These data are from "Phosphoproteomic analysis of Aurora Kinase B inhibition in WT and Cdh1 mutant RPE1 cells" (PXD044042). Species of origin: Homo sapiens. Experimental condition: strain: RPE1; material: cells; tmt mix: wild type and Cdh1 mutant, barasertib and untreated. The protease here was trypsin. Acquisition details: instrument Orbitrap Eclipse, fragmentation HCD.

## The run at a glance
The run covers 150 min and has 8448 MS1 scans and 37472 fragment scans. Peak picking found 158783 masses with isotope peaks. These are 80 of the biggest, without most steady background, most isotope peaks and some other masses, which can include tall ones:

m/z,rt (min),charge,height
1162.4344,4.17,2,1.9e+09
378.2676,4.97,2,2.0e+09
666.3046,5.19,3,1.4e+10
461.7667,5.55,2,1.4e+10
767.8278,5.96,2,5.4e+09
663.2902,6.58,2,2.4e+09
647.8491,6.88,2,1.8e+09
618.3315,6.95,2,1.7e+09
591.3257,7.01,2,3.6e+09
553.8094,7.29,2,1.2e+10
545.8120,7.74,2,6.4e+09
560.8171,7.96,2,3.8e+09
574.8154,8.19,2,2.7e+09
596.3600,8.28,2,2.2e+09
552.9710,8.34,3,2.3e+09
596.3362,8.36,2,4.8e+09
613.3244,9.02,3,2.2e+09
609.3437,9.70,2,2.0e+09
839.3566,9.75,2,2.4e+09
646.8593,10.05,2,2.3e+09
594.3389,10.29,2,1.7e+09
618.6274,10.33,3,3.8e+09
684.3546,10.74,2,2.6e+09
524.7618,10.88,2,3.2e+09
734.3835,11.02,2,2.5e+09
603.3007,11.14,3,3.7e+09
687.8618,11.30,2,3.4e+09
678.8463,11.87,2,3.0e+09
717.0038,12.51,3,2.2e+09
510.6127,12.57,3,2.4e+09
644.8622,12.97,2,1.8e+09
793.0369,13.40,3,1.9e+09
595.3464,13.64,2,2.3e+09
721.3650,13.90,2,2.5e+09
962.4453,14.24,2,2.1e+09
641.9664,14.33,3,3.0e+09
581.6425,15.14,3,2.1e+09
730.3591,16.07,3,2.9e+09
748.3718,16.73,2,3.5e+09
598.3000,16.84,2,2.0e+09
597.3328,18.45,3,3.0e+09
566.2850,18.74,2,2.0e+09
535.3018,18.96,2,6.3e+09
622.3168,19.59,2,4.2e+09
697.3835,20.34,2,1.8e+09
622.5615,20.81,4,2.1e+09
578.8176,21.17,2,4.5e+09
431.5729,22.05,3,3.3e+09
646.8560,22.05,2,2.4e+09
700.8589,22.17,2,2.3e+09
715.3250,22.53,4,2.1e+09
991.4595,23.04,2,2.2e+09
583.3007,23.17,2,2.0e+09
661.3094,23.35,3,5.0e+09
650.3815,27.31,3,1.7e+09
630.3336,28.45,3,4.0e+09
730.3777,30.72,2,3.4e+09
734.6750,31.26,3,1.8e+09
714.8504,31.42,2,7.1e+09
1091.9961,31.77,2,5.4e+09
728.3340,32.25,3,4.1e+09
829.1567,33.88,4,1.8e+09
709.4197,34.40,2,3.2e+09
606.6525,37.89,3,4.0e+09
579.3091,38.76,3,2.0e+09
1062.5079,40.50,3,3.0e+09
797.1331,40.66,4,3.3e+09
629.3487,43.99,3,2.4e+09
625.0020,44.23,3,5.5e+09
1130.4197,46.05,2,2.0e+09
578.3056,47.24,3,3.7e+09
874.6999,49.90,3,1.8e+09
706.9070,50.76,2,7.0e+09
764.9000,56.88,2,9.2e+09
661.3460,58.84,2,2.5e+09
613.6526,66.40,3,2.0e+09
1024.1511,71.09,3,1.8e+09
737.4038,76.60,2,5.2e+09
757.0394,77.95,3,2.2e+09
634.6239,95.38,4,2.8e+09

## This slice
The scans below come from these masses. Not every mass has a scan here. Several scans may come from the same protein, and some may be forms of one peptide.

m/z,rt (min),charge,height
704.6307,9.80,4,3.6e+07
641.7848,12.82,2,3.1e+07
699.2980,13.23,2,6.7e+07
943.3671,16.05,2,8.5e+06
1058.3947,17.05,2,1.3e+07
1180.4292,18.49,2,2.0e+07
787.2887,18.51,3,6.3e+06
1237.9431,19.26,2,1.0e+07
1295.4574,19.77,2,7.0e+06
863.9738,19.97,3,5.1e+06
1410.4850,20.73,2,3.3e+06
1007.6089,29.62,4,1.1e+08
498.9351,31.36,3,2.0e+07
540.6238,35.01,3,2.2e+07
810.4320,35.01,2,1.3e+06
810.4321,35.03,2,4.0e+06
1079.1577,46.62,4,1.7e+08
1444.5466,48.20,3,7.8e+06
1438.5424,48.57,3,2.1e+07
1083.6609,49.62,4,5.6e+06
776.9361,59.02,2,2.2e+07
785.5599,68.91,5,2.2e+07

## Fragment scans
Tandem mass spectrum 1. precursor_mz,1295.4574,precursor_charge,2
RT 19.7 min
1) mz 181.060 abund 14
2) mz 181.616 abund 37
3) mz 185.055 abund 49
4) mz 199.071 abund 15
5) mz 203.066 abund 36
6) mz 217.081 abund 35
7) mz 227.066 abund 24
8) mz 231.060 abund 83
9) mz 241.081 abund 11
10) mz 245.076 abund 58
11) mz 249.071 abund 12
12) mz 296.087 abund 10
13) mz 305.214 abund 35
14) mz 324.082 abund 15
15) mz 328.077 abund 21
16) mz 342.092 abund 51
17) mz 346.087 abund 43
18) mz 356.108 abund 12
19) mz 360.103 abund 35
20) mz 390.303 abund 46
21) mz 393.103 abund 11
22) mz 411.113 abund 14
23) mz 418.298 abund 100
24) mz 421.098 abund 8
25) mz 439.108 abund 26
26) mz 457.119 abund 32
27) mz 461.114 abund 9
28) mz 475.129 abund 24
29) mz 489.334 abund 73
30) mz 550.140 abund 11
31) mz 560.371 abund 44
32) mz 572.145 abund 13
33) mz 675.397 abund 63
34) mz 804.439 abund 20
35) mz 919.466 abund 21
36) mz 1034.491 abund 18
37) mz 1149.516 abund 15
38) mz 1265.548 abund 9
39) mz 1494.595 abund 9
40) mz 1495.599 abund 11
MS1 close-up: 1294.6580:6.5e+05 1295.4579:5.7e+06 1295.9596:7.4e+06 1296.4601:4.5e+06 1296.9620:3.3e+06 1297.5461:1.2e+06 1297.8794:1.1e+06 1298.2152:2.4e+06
Assigned peaks:
y2 249.071
b1 418.298
b2 489.334
b3 560.371
b4 675.397
b5 804.439
b6 919.466
b7 1034.491
b8 1149.516
b11 1494.595
y2-18 231.060
y3-18 346.087
y4-18 475.129
a1 390.303
int DE-28 217.081
int DE-18 227.066
int DE 245.076
int DED-18 342.092
int DED 360.103
int DDDD 461.114
whole tag 305.214
b11 iso1 1495.599
Sequences that fit:
1. (+304.21)-LAADEDDDDDDEEDDDEDDD	99%
Protein: Nucleophosmin (NPM1, P06748)

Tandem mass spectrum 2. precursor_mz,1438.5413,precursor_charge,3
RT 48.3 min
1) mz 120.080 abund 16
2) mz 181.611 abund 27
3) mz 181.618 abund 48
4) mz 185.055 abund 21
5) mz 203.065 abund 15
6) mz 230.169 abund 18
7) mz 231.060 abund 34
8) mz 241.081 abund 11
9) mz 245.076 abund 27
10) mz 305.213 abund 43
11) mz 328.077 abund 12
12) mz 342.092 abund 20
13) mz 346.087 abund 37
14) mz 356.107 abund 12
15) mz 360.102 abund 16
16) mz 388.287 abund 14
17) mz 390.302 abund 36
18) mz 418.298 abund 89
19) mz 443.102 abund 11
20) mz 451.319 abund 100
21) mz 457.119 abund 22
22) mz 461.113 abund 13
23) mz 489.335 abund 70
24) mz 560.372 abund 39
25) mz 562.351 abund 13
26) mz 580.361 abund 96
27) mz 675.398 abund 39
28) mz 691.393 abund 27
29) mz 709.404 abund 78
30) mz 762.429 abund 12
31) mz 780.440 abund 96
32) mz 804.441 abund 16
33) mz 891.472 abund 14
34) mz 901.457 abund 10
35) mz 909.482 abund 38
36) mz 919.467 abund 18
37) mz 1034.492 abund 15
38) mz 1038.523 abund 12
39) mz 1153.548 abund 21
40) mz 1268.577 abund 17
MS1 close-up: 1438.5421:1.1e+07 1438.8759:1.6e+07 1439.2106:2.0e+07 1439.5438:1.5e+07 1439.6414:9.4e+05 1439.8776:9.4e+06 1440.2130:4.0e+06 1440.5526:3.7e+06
Assigned peaks: no ion series assigned
Sequences that fit: no peptide assigned

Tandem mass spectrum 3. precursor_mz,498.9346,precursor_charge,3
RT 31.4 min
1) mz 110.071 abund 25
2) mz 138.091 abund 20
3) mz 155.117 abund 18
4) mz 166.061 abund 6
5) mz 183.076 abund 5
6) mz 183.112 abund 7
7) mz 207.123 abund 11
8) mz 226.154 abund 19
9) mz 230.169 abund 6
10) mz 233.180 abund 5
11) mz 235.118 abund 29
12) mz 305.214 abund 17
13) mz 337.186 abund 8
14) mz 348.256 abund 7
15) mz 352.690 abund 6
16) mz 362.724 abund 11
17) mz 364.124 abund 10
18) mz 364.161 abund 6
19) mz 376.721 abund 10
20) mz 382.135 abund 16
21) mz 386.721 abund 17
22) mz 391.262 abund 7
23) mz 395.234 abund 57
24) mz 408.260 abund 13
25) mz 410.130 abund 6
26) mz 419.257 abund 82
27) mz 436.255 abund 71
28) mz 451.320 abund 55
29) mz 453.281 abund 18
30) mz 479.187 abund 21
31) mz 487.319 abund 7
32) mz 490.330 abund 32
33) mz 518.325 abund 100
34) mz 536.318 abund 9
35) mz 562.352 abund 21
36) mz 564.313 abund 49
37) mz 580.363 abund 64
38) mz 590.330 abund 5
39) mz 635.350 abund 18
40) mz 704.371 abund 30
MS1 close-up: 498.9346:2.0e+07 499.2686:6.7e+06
Assigned peaks:
y1 451.320
y2 580.363
b1 436.255
b2 564.313
b3 635.350
y2-18 562.352
b4-98 704.371
a1 408.260
a2 536.318
int S(+79.97)IE 410.130
whole tag 305.214
Sequences that fit:
1. (+304.21)-MQAS(+79.97)IEK(+304.21)	99%
Protein: Nucleophosmin (NPM1, P06748)

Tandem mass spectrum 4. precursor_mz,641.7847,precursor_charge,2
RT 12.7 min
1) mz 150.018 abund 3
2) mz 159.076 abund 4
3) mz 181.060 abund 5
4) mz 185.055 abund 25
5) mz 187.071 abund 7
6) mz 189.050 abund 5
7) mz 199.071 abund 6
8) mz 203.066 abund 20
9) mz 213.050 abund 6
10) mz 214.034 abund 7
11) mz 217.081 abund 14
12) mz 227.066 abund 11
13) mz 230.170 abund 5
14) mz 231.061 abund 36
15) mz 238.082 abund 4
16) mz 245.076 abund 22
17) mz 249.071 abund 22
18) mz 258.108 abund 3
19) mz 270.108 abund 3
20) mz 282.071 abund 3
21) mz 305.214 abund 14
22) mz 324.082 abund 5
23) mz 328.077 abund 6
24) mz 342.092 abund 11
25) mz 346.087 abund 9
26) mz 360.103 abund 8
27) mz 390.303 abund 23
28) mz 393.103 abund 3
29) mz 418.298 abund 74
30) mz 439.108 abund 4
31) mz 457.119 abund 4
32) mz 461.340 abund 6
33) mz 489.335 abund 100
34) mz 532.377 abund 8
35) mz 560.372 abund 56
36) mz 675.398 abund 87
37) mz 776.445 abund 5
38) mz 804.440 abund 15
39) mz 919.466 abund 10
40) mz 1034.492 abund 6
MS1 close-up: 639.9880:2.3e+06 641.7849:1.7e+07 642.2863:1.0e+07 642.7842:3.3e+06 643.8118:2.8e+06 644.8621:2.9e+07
Against scan 1, the neutral mass is about 1307.35 Da lighter. The peaks in common include that scan's b1, b2, b3, b4, b5, b6, b7 and y2.
Assigned peaks:
y2 249.071
b1 418.298
b2 489.335
b3 560.372
b4 675.398
b5 804.440
b6 919.466
b7 1034.492
y2-18 231.061
y3-18 346.087
a1 390.303
a2 461.340
a3 532.377
a5 776.445
int AD-28 159.076
int AD 187.071
int DE-28 217.081
int DE-18 227.066
int DE 245.076
int AAD 258.108
int DED-18 342.092
int DED 360.103
whole tag 305.214
Sequences that fit:
1. (+304.21)-LAADEDDDD	99%
Protein: Nucleophosmin (NPM1, P06748)

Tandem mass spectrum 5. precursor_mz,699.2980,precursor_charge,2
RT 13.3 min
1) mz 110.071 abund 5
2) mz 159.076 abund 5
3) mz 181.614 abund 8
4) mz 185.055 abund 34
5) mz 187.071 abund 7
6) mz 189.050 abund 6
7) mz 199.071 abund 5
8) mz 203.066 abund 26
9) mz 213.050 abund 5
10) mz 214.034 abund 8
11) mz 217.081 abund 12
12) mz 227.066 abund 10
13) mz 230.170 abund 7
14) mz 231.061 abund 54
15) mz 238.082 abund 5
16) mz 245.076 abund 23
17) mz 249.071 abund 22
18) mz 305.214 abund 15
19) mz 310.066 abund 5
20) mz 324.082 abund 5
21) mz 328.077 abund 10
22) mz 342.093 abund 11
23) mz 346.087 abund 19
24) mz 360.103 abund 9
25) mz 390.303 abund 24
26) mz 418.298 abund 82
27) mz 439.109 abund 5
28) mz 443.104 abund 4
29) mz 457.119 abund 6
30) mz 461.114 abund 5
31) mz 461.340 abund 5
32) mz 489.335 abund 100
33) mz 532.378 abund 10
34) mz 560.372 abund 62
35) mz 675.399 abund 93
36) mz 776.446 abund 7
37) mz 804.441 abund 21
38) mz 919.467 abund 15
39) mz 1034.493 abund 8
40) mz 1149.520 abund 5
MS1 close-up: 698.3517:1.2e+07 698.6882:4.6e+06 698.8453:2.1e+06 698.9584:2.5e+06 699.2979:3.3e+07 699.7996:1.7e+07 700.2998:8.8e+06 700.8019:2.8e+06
Against scan 4, the neutral mass is about 115.03 Da heavier. The peaks in common include that scan's b1, b2, b3, b4, b5, b6, b7 and y2.
Assigned peaks:
y2 249.071
b1 418.298
b2 489.335
b3 560.372
b4 675.399
b5 804.441
b6 919.467
b7 1034.493
b8 1149.520
y2-18 231.061
y3-18 346.087
y4-18 461.114
a1 390.303
a2 461.340
a3 532.378
a5 776.446
int AD-28 159.076
int AD 187.071
int DE-28 217.081
int DE-18 227.066
int DE 245.076
int DED-18 342.093
int DED 360.103
whole tag 305.214
Sequences that fit:
1. (+304.21)-LAADEDDDDD	99%
Protein: Nucleophosmin (NPM1, P06748)

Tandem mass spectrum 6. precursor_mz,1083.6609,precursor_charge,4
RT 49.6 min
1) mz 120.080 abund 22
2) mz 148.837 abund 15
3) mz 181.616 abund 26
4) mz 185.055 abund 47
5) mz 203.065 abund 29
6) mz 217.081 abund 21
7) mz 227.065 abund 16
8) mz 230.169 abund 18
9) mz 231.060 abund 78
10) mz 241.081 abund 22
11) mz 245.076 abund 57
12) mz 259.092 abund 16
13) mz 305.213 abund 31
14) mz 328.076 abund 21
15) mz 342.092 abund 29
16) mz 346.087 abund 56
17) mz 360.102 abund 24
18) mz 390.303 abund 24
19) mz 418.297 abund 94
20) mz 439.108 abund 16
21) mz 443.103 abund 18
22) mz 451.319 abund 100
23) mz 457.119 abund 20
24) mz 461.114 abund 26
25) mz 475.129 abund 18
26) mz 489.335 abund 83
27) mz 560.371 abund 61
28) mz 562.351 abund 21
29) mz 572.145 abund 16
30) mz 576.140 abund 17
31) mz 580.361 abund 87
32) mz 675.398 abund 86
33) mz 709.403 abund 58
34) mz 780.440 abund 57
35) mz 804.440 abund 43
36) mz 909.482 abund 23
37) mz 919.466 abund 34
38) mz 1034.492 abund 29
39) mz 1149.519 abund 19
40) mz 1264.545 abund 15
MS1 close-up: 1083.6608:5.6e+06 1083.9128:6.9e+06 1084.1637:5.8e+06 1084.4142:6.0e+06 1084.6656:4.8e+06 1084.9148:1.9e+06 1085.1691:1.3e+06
Compared with scan 1, the neutral mass is about 1741.71 Da heavier. The peaks in common include scan 1's b1, b2, b3, b4, b5, b6, b7 and b8.
Assigned peaks:
y1 451.319
y2 580.361
y3 709.403
y4 780.440
y5 909.482
b1 418.297
b2 489.335
b3 560.371
b4 675.398
b5 804.440
b6 919.466
b7 1034.492
b8 1149.519
b9 1264.545
y2-18 562.351
a1 390.303
int DD-28 203.065
int DE-28 217.081
int DE-18 227.065
int DD 231.060
int EE-18 241.081
int DE 245.076
int EE 259.092
int DED-18 342.092
int DDD 346.087
int DED 360.102
int DDDD 461.114
int DEDD 475.129
imm F 120.080
whole tag 305.213
Sequences that fit:
1. (+304.21)-LAADEDDDDDDEEDDDEDDDDDDFDDEEAEEK(+304.21)	90%
Protein: Nucleophosmin (NPM1, P06748)

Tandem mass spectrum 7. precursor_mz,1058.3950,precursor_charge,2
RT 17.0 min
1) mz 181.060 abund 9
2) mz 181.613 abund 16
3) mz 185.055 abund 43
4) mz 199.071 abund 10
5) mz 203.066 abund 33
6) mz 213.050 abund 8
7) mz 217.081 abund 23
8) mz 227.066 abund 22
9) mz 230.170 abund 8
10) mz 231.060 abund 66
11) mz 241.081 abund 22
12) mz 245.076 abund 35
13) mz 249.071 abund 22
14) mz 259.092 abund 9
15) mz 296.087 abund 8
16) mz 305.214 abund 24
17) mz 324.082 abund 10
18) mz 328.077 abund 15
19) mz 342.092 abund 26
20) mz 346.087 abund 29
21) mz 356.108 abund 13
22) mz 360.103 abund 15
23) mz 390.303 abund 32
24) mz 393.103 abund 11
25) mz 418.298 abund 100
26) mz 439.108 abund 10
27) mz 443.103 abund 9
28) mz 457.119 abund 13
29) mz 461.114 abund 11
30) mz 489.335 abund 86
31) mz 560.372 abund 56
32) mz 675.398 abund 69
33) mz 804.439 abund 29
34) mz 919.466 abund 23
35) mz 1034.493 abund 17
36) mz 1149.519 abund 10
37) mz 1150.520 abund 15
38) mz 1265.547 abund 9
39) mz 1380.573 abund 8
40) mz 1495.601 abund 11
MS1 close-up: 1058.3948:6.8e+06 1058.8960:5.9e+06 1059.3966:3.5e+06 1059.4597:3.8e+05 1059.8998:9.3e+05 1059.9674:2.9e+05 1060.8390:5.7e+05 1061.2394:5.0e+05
Compared with scan 1, the neutral mass is about 474.12 Da lighter. Recurring here: that scan's b2, b3, b4, b5, b6, b7, b8 and y2.
Assigned peaks:
y2 249.071
b1 418.298
b2 489.335
b3 560.372
b4 675.398
b5 804.439
b6 919.466
b7 1034.493
b8 1149.519
y2-18 231.060
y3-18 346.087
a1 390.303
int DE-28 217.081
int DE-18 227.066
int EE-18 241.081
int DE 245.076
int EE 259.092
int DED-18 342.092
int DED 360.103
int DDDD 461.114
whole tag 305.214
Sequences that fit:
1. (+304.21)-LAADEDDDDDDEEDDD	99%
Protein: Nucleophosmin (NPM1, P06748)

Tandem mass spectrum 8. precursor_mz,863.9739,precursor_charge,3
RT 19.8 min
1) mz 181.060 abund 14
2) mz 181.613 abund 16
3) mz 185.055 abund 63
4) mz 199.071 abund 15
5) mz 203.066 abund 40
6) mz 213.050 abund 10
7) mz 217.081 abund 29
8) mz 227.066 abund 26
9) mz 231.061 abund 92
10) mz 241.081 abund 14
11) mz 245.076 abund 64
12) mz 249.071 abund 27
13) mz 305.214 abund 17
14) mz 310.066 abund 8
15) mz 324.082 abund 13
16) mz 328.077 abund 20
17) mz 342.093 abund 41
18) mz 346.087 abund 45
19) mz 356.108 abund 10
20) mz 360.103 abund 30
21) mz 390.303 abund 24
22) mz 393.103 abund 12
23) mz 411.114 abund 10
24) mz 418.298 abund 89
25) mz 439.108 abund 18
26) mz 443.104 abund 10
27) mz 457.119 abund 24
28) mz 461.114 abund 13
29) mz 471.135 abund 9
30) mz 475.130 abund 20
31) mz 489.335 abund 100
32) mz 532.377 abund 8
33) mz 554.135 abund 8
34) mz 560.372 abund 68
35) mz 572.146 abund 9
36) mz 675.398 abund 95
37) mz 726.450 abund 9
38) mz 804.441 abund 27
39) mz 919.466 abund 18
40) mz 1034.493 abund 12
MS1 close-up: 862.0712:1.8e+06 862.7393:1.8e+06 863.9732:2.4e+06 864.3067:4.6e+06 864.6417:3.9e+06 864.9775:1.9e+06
Same neutral mass as scan 1, at another charge and at about the same time. The peaks in common include that scan's b1, b2, b3, b4, b5, b6, b7 and y2.
Assigned peaks:
y2 249.071
b1 418.298
b2 489.335
b3 560.372
b4 675.398
b5 804.441
b6 919.466
b7 1034.493
y2-18 231.061
y3-18 346.087
y4-18 475.130
a1 390.303
a3 532.377
int DE-28 217.081
int DE-18 227.066
int DE 245.076
int DED-18 342.093
int DED 360.103
int DDDD 461.114
whole tag 305.214
Sequences that fit:
1. (+304.21)-LAADEDDDDDDEEDDDEDDD	90%
Protein: Nucleophosmin (NPM1, P06748)

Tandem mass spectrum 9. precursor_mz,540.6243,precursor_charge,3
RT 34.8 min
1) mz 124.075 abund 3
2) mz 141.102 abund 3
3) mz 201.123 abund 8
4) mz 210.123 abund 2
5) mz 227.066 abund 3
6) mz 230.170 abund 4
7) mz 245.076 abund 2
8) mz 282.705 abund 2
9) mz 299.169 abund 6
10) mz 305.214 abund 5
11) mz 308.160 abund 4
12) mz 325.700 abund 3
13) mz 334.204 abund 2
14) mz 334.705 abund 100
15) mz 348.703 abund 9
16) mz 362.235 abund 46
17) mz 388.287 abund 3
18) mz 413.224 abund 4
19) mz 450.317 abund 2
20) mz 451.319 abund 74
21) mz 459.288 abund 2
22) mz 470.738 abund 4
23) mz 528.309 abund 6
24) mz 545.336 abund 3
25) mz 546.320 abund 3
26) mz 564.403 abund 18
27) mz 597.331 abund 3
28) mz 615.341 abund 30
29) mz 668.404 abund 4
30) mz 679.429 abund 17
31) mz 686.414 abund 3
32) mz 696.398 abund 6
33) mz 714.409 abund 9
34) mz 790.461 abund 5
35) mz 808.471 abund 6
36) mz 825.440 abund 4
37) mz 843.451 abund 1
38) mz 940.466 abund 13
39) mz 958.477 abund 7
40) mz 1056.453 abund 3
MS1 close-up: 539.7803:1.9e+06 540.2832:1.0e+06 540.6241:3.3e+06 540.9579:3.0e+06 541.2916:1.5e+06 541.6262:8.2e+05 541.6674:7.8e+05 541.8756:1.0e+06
Assigned peaks:
y1 451.319
y2 564.403
y2(2+) 282.705
y3 679.429
y4 808.471
b1 362.235
b2 459.288
b3 546.320
b7 1056.453
y4-18 790.461
b3-18 528.309
b4-98 615.341
b5-98 714.409
b6-98 843.451
b7-98 958.477
int ED-18 227.066
int ED 245.076
whole tag 305.214
Sequences that fit:
1. (+304.21)-GPSS(+79.97)VEDIK(+304.21)	90%
2. (+304.21)-GPS(+79.97)SVEDIK(+304.21)	10%
Protein: Nucleophosmin (NPM1, P06748)

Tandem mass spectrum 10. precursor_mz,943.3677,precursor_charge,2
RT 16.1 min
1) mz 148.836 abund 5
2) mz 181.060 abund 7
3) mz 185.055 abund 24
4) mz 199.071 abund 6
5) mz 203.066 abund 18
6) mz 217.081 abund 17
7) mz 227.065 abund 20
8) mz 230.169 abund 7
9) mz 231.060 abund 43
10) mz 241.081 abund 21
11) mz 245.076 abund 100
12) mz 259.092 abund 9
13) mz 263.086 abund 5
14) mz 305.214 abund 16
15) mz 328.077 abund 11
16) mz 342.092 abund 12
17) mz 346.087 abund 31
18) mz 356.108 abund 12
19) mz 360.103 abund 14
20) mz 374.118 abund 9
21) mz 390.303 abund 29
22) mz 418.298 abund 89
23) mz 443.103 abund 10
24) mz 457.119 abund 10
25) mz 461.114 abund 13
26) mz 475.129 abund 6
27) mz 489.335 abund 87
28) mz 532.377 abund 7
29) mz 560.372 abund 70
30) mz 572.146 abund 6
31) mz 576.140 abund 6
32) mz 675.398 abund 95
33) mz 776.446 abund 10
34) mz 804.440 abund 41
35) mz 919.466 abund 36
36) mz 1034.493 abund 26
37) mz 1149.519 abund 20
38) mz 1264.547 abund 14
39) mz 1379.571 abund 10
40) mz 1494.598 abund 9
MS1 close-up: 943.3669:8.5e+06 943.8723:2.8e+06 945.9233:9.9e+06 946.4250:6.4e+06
Relative to scan 7, this peptide measures about 230.05 Da lighter. The peaks in common include scan 7's b1, b2, b3, b4, b5, b6, b7 and b8.
Assigned peaks:
y2 263.086
b1 418.298
b2 489.335
b3 560.372
b4 675.398
b5 804.440
b6 919.466
b7 1034.493
b8 1149.519
b9 1264.547
b10 1379.571
b11 1494.598
y2-18 245.076
y3-18 374.118
a1 390.303
a3 532.377
a5 776.446
int DD-28 203.066
int DD 231.060
int EE-18 241.081
int EE 259.092
int DED-18 342.092
int DDD 346.087
int DED 360.103
int DDDD 461.114
int DEDD 475.129
whole tag 305.214
Sequences that fit:
1. (+304.21)-LAADEDDDDDDEED	99%
Protein: Nucleophosmin (NPM1, P06748)

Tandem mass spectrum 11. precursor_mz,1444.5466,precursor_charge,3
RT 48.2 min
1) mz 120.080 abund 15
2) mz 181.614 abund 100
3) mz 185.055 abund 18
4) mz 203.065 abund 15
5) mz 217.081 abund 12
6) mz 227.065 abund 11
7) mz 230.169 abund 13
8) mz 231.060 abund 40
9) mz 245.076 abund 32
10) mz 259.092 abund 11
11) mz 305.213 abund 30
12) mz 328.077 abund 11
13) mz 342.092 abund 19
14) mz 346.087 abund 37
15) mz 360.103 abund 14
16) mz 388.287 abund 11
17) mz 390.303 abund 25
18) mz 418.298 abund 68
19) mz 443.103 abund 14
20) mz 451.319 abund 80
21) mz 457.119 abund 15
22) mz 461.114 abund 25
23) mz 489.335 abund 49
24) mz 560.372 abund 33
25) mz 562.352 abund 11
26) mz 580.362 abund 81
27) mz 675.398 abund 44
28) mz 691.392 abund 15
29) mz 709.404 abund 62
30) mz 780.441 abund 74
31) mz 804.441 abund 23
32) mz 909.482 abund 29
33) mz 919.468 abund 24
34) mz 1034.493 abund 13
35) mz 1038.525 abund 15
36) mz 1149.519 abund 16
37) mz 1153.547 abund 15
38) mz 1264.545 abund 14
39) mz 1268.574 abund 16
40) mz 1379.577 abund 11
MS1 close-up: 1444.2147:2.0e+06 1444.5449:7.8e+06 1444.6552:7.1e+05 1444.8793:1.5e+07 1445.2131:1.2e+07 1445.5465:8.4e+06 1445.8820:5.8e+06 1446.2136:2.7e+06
The same neutral mass as scan 6, in a different charge state. Shared peaks include that scan's b7, b8, b9, y1, y2, y3, y4 and y5.
Assigned peaks:
y1 451.319
y2 580.362
y3 709.404
y4 780.441
y5 909.482
y6 1038.525
y7 1153.547
y8 1268.574
b1 418.298
b2 489.335
b3 560.372
b4 675.398
b5 804.441
b6 919.468
b7 1034.493
b8 1149.519
b9 1264.545
b10 1379.577
y2-18 562.352
y3-18 691.392
a1 390.303
int DD-28 203.065
int DE-28 217.081
int DE-18 227.065
int DD 231.060
int DE 245.076
int EE 259.092
int DED-18 342.092
int DDD 346.087
int DED 360.103
int DDDD 461.114
imm F 120.080
whole tag 305.213
Sequences that fit:
1. (+304.21)-LAADEDDDDDDEEDDDEDDDDDDFDDEEAEEK(+304.21)	99%
Protein: Nucleophosmin (NPM1, P06748)

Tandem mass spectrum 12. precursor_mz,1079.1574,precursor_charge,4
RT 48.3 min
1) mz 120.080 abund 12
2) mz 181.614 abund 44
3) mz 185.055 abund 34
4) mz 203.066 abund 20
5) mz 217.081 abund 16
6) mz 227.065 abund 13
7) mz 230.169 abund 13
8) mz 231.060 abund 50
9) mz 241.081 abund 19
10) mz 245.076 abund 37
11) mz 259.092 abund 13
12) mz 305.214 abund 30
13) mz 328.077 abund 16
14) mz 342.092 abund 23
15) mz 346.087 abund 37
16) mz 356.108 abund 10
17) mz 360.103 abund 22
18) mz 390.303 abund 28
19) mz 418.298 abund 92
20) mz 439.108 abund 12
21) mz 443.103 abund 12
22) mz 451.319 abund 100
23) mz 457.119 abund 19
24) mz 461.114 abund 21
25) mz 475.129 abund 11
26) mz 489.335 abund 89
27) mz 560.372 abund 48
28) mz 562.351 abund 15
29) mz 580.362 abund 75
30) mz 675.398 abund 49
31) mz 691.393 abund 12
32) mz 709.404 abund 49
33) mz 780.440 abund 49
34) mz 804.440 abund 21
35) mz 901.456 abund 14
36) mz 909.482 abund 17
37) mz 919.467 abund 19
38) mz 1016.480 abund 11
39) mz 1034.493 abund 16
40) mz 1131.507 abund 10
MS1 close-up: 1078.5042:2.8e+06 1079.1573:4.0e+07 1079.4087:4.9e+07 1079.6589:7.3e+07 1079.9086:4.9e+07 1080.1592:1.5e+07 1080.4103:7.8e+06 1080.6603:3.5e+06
Assigned peaks: no ion series assigned
Sequences that fit: unknown

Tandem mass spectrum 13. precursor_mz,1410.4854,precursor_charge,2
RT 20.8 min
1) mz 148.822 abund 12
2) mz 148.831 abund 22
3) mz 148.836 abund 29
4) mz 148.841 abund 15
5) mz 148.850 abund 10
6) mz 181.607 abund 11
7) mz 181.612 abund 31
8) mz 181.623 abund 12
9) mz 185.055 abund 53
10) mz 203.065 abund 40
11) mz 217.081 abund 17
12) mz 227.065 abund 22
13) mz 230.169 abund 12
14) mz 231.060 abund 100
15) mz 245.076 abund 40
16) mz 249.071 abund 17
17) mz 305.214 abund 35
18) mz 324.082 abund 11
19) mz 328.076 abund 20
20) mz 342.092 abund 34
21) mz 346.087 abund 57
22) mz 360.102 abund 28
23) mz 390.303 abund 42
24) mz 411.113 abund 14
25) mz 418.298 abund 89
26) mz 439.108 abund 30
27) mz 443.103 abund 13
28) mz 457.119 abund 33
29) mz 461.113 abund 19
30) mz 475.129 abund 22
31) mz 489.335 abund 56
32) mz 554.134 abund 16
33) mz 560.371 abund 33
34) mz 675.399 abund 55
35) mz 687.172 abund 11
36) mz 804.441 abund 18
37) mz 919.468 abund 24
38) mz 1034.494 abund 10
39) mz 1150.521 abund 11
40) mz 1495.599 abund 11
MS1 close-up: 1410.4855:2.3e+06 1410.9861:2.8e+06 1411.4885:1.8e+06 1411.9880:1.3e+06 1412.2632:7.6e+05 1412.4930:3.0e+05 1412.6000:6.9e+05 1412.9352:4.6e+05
Against scan 1, this peptide measures about 230.06 Da heavier. The peaks in common include that scan's b1, b2, b3, b4, b5, b6, b7 and y2.
Assigned peaks:
y2 249.071
b1 418.298
b2 489.335
b3 560.371
b4 675.399
b5 804.441
b6 919.468
b7 1034.494
y2-18 231.060
y3-18 346.087
y4-18 461.113
a1 390.303
int DE-28 217.081
int DE-18 227.065
int DE 245.076
int DED-18 342.092
int DED 360.102
int DEDD 475.129
whole tag 305.214
Sequences that fit:
1. (+304.21)-LAADEDDDDDDEEDDDEDDDDD	90%
Protein: Nucleophosmin (NPM1, P06748)

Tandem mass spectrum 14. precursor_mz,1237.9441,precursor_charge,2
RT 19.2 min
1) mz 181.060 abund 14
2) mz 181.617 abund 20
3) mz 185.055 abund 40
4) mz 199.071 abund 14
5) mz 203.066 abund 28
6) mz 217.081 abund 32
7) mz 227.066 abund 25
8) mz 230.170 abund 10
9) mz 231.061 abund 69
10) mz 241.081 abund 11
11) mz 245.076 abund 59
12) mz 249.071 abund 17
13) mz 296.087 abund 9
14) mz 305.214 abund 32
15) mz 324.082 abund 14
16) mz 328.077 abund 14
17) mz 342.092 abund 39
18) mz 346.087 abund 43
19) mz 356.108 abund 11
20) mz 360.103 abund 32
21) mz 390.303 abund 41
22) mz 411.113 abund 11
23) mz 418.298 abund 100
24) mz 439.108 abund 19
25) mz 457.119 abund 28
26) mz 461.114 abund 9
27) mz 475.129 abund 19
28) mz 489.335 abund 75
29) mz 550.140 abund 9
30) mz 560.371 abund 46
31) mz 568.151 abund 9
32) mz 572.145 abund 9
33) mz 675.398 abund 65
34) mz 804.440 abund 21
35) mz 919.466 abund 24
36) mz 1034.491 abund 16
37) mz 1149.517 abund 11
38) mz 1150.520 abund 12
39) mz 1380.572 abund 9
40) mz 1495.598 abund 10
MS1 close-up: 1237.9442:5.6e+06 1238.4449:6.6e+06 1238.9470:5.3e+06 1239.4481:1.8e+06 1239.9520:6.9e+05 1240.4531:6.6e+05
Relative to scan 8, this peptide measures about 115.03 Da lighter. The peaks in common include scan 8's b1, b2, b3, b4, b5, b6, b7 and y2.
Assigned peaks:
y2 249.071
b1 418.298
b2 489.335
b3 560.371
b4 675.398
b5 804.440
b6 919.466
b7 1034.491
b8 1149.517
y2-18 231.061
y3-18 360.103
y4-18 475.129
a1 390.303
int DE-28 217.081
int DE-18 227.066
int DE 245.076
int DDD 346.087
int DDDD 461.114
whole tag 305.214
b8 iso1 1150.520
Sequences that fit:
1. (+304.21)-LAADEDDDDDDEEDDDEDD	99%
Protein: Nucleophosmin (NPM1, P06748)

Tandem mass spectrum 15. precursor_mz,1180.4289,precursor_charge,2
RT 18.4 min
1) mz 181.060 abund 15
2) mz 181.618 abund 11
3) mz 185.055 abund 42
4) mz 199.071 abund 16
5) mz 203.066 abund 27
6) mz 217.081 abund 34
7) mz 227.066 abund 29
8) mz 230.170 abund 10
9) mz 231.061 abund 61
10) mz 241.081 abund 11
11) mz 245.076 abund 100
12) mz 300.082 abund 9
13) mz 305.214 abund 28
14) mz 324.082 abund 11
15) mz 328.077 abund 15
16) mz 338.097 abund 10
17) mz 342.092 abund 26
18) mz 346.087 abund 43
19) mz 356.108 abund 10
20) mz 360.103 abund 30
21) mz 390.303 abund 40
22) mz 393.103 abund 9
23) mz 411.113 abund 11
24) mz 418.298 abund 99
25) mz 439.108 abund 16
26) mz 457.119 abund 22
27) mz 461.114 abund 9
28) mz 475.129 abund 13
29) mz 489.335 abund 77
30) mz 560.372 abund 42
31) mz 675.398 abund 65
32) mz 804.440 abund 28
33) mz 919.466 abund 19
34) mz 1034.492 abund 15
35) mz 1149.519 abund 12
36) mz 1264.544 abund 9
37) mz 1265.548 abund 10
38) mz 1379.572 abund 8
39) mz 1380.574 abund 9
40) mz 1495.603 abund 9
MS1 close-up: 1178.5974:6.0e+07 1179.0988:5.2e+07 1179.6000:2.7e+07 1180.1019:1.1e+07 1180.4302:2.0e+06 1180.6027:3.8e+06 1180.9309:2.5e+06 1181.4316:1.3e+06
Compared with scan 14, the neutral mass is about 115.03 Da lighter. Shared peaks include that scan's b1, b2, b3, b4, b5, b6, b7 and b8.
Assigned peaks:
b1 418.298
b2 489.335
b3 560.372
b4 675.398
b5 804.440
b6 919.466
b7 1034.492
b8 1149.519
b9 1264.544
b10 1379.572
y2-18 245.076
y3-18 360.103
y4-18 475.129
a1 390.303
int DD-28 203.066
int DD 231.061
int DDD 346.087
int DDDD 461.114
whole tag 305.214
b9 iso1 1265.548
b10 iso1 1380.574
Sequences that fit:
1. (+304.21)-LAADEDDDDDDEEDDDED	99%
Protein: Nucleophosmin (NPM1, P06748)

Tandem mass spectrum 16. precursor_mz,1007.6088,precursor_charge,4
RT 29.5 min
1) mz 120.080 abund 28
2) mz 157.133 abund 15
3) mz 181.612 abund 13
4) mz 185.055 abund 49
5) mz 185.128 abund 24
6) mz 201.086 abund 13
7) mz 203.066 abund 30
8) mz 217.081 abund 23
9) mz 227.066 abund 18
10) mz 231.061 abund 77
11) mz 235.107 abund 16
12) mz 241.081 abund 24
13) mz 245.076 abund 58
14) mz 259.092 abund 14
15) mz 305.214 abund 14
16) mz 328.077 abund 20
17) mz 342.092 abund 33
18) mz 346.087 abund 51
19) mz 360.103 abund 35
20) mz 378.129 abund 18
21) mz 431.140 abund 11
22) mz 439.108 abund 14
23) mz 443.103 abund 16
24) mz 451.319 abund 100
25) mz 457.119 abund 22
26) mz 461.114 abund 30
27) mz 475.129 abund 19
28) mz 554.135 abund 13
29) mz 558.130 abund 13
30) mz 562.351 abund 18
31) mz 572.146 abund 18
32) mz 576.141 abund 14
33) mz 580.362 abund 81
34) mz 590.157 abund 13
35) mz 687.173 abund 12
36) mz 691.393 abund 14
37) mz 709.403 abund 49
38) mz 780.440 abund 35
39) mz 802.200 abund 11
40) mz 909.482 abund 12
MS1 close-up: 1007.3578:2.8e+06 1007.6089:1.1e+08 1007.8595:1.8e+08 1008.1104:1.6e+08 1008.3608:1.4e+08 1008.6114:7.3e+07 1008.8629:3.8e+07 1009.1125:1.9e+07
Compared with scan 6, this peptide measures about 304.21 Da lighter. Recurring here: scan 6's y1, y2, y3, y4 and y5. Moved by the same mass: scan 6's b2 to 185.128.
Assigned peaks:
y1 451.319
y2 580.362
y3 709.403
y4 780.440
y5 909.482
b2 185.128
y2-18 562.351
y3-18 691.393
a2 157.133
int DED-18 342.092
int DDD 346.087
int DED 360.103
int DDF 378.129
int ADED 431.140
int DDDD 461.114
int DEDD 475.129
imm F 120.080
whole tag 305.214
Sequences that fit:
1. LAADEDDDDDDEEDDDEDDDDDDFDDEEAEEK(+304.21)	60%
Protein: Nucleophosmin (NPM1, P06748), if the peptide is right

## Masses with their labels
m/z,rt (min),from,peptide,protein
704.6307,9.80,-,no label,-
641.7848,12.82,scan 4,(+304.21)-LAADEDDDD,NPM1
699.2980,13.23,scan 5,(+304.21)-LAADEDDDDD,NPM1
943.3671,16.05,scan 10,(+304.21)-LAADEDDDDDDEED,NPM1
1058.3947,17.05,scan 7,(+304.21)-LAADEDDDDDDEEDDD,NPM1
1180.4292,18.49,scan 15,(+304.21)-LAADEDDDDDDEEDDDED,NPM1
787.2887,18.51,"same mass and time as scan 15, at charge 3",(+304.21)-LAADEDDDDDDEEDDDED,NPM1
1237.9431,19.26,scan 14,(+304.21)-LAADEDDDDDDEEDDDEDD,NPM1
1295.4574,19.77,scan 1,(+304.21)-LAADEDDDDDDEEDDDEDDD,NPM1
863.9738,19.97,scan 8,(+304.21)-LAADEDDDDDDEEDDDEDDD,NPM1
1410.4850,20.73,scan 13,(+304.21)-LAADEDDDDDDEEDDDEDDDDD,NPM1
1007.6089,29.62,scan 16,LAADEDDDDDDEEDDDEDDDDDDFDDEEAEEK(+304.21) (uncertain),"NPM1, if the peptide is right"
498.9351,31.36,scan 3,(+304.21)-MQAS(+79.97)IEK(+304.21),NPM1
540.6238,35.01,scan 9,(+304.21)-GPSS(+79.97)VEDIK(+304.21) (site uncertain),NPM1
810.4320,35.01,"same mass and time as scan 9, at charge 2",(+304.21)-GPSS(+79.97)VEDIK(+304.21) (site uncertain),NPM1
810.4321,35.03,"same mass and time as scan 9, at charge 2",(+304.21)-GPSS(+79.97)VEDIK(+304.21) (site uncertain),NPM1
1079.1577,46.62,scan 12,no label,-
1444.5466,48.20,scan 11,(+304.21)-LAADEDDDDDDEEDDDEDDDDDDFDDEEAEEK(+304.21),NPM1
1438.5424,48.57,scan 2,no label,-
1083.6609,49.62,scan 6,(+304.21)-LAADEDDDDDDEEDDDEDDDDDDFDDEEAEEK(+304.21),NPM1
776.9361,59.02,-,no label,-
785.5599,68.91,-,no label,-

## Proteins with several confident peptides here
- Scans 1, 3, 4, 5, 6, 7, 8, 9, 10, 11, 13, 14 and 15: 11 peptides of Nucleophosmin (NPM1, P06748). These scans cover residues 158-189, 240-248 and 251-257 of its 294 residues. Scan 16 may belong here too.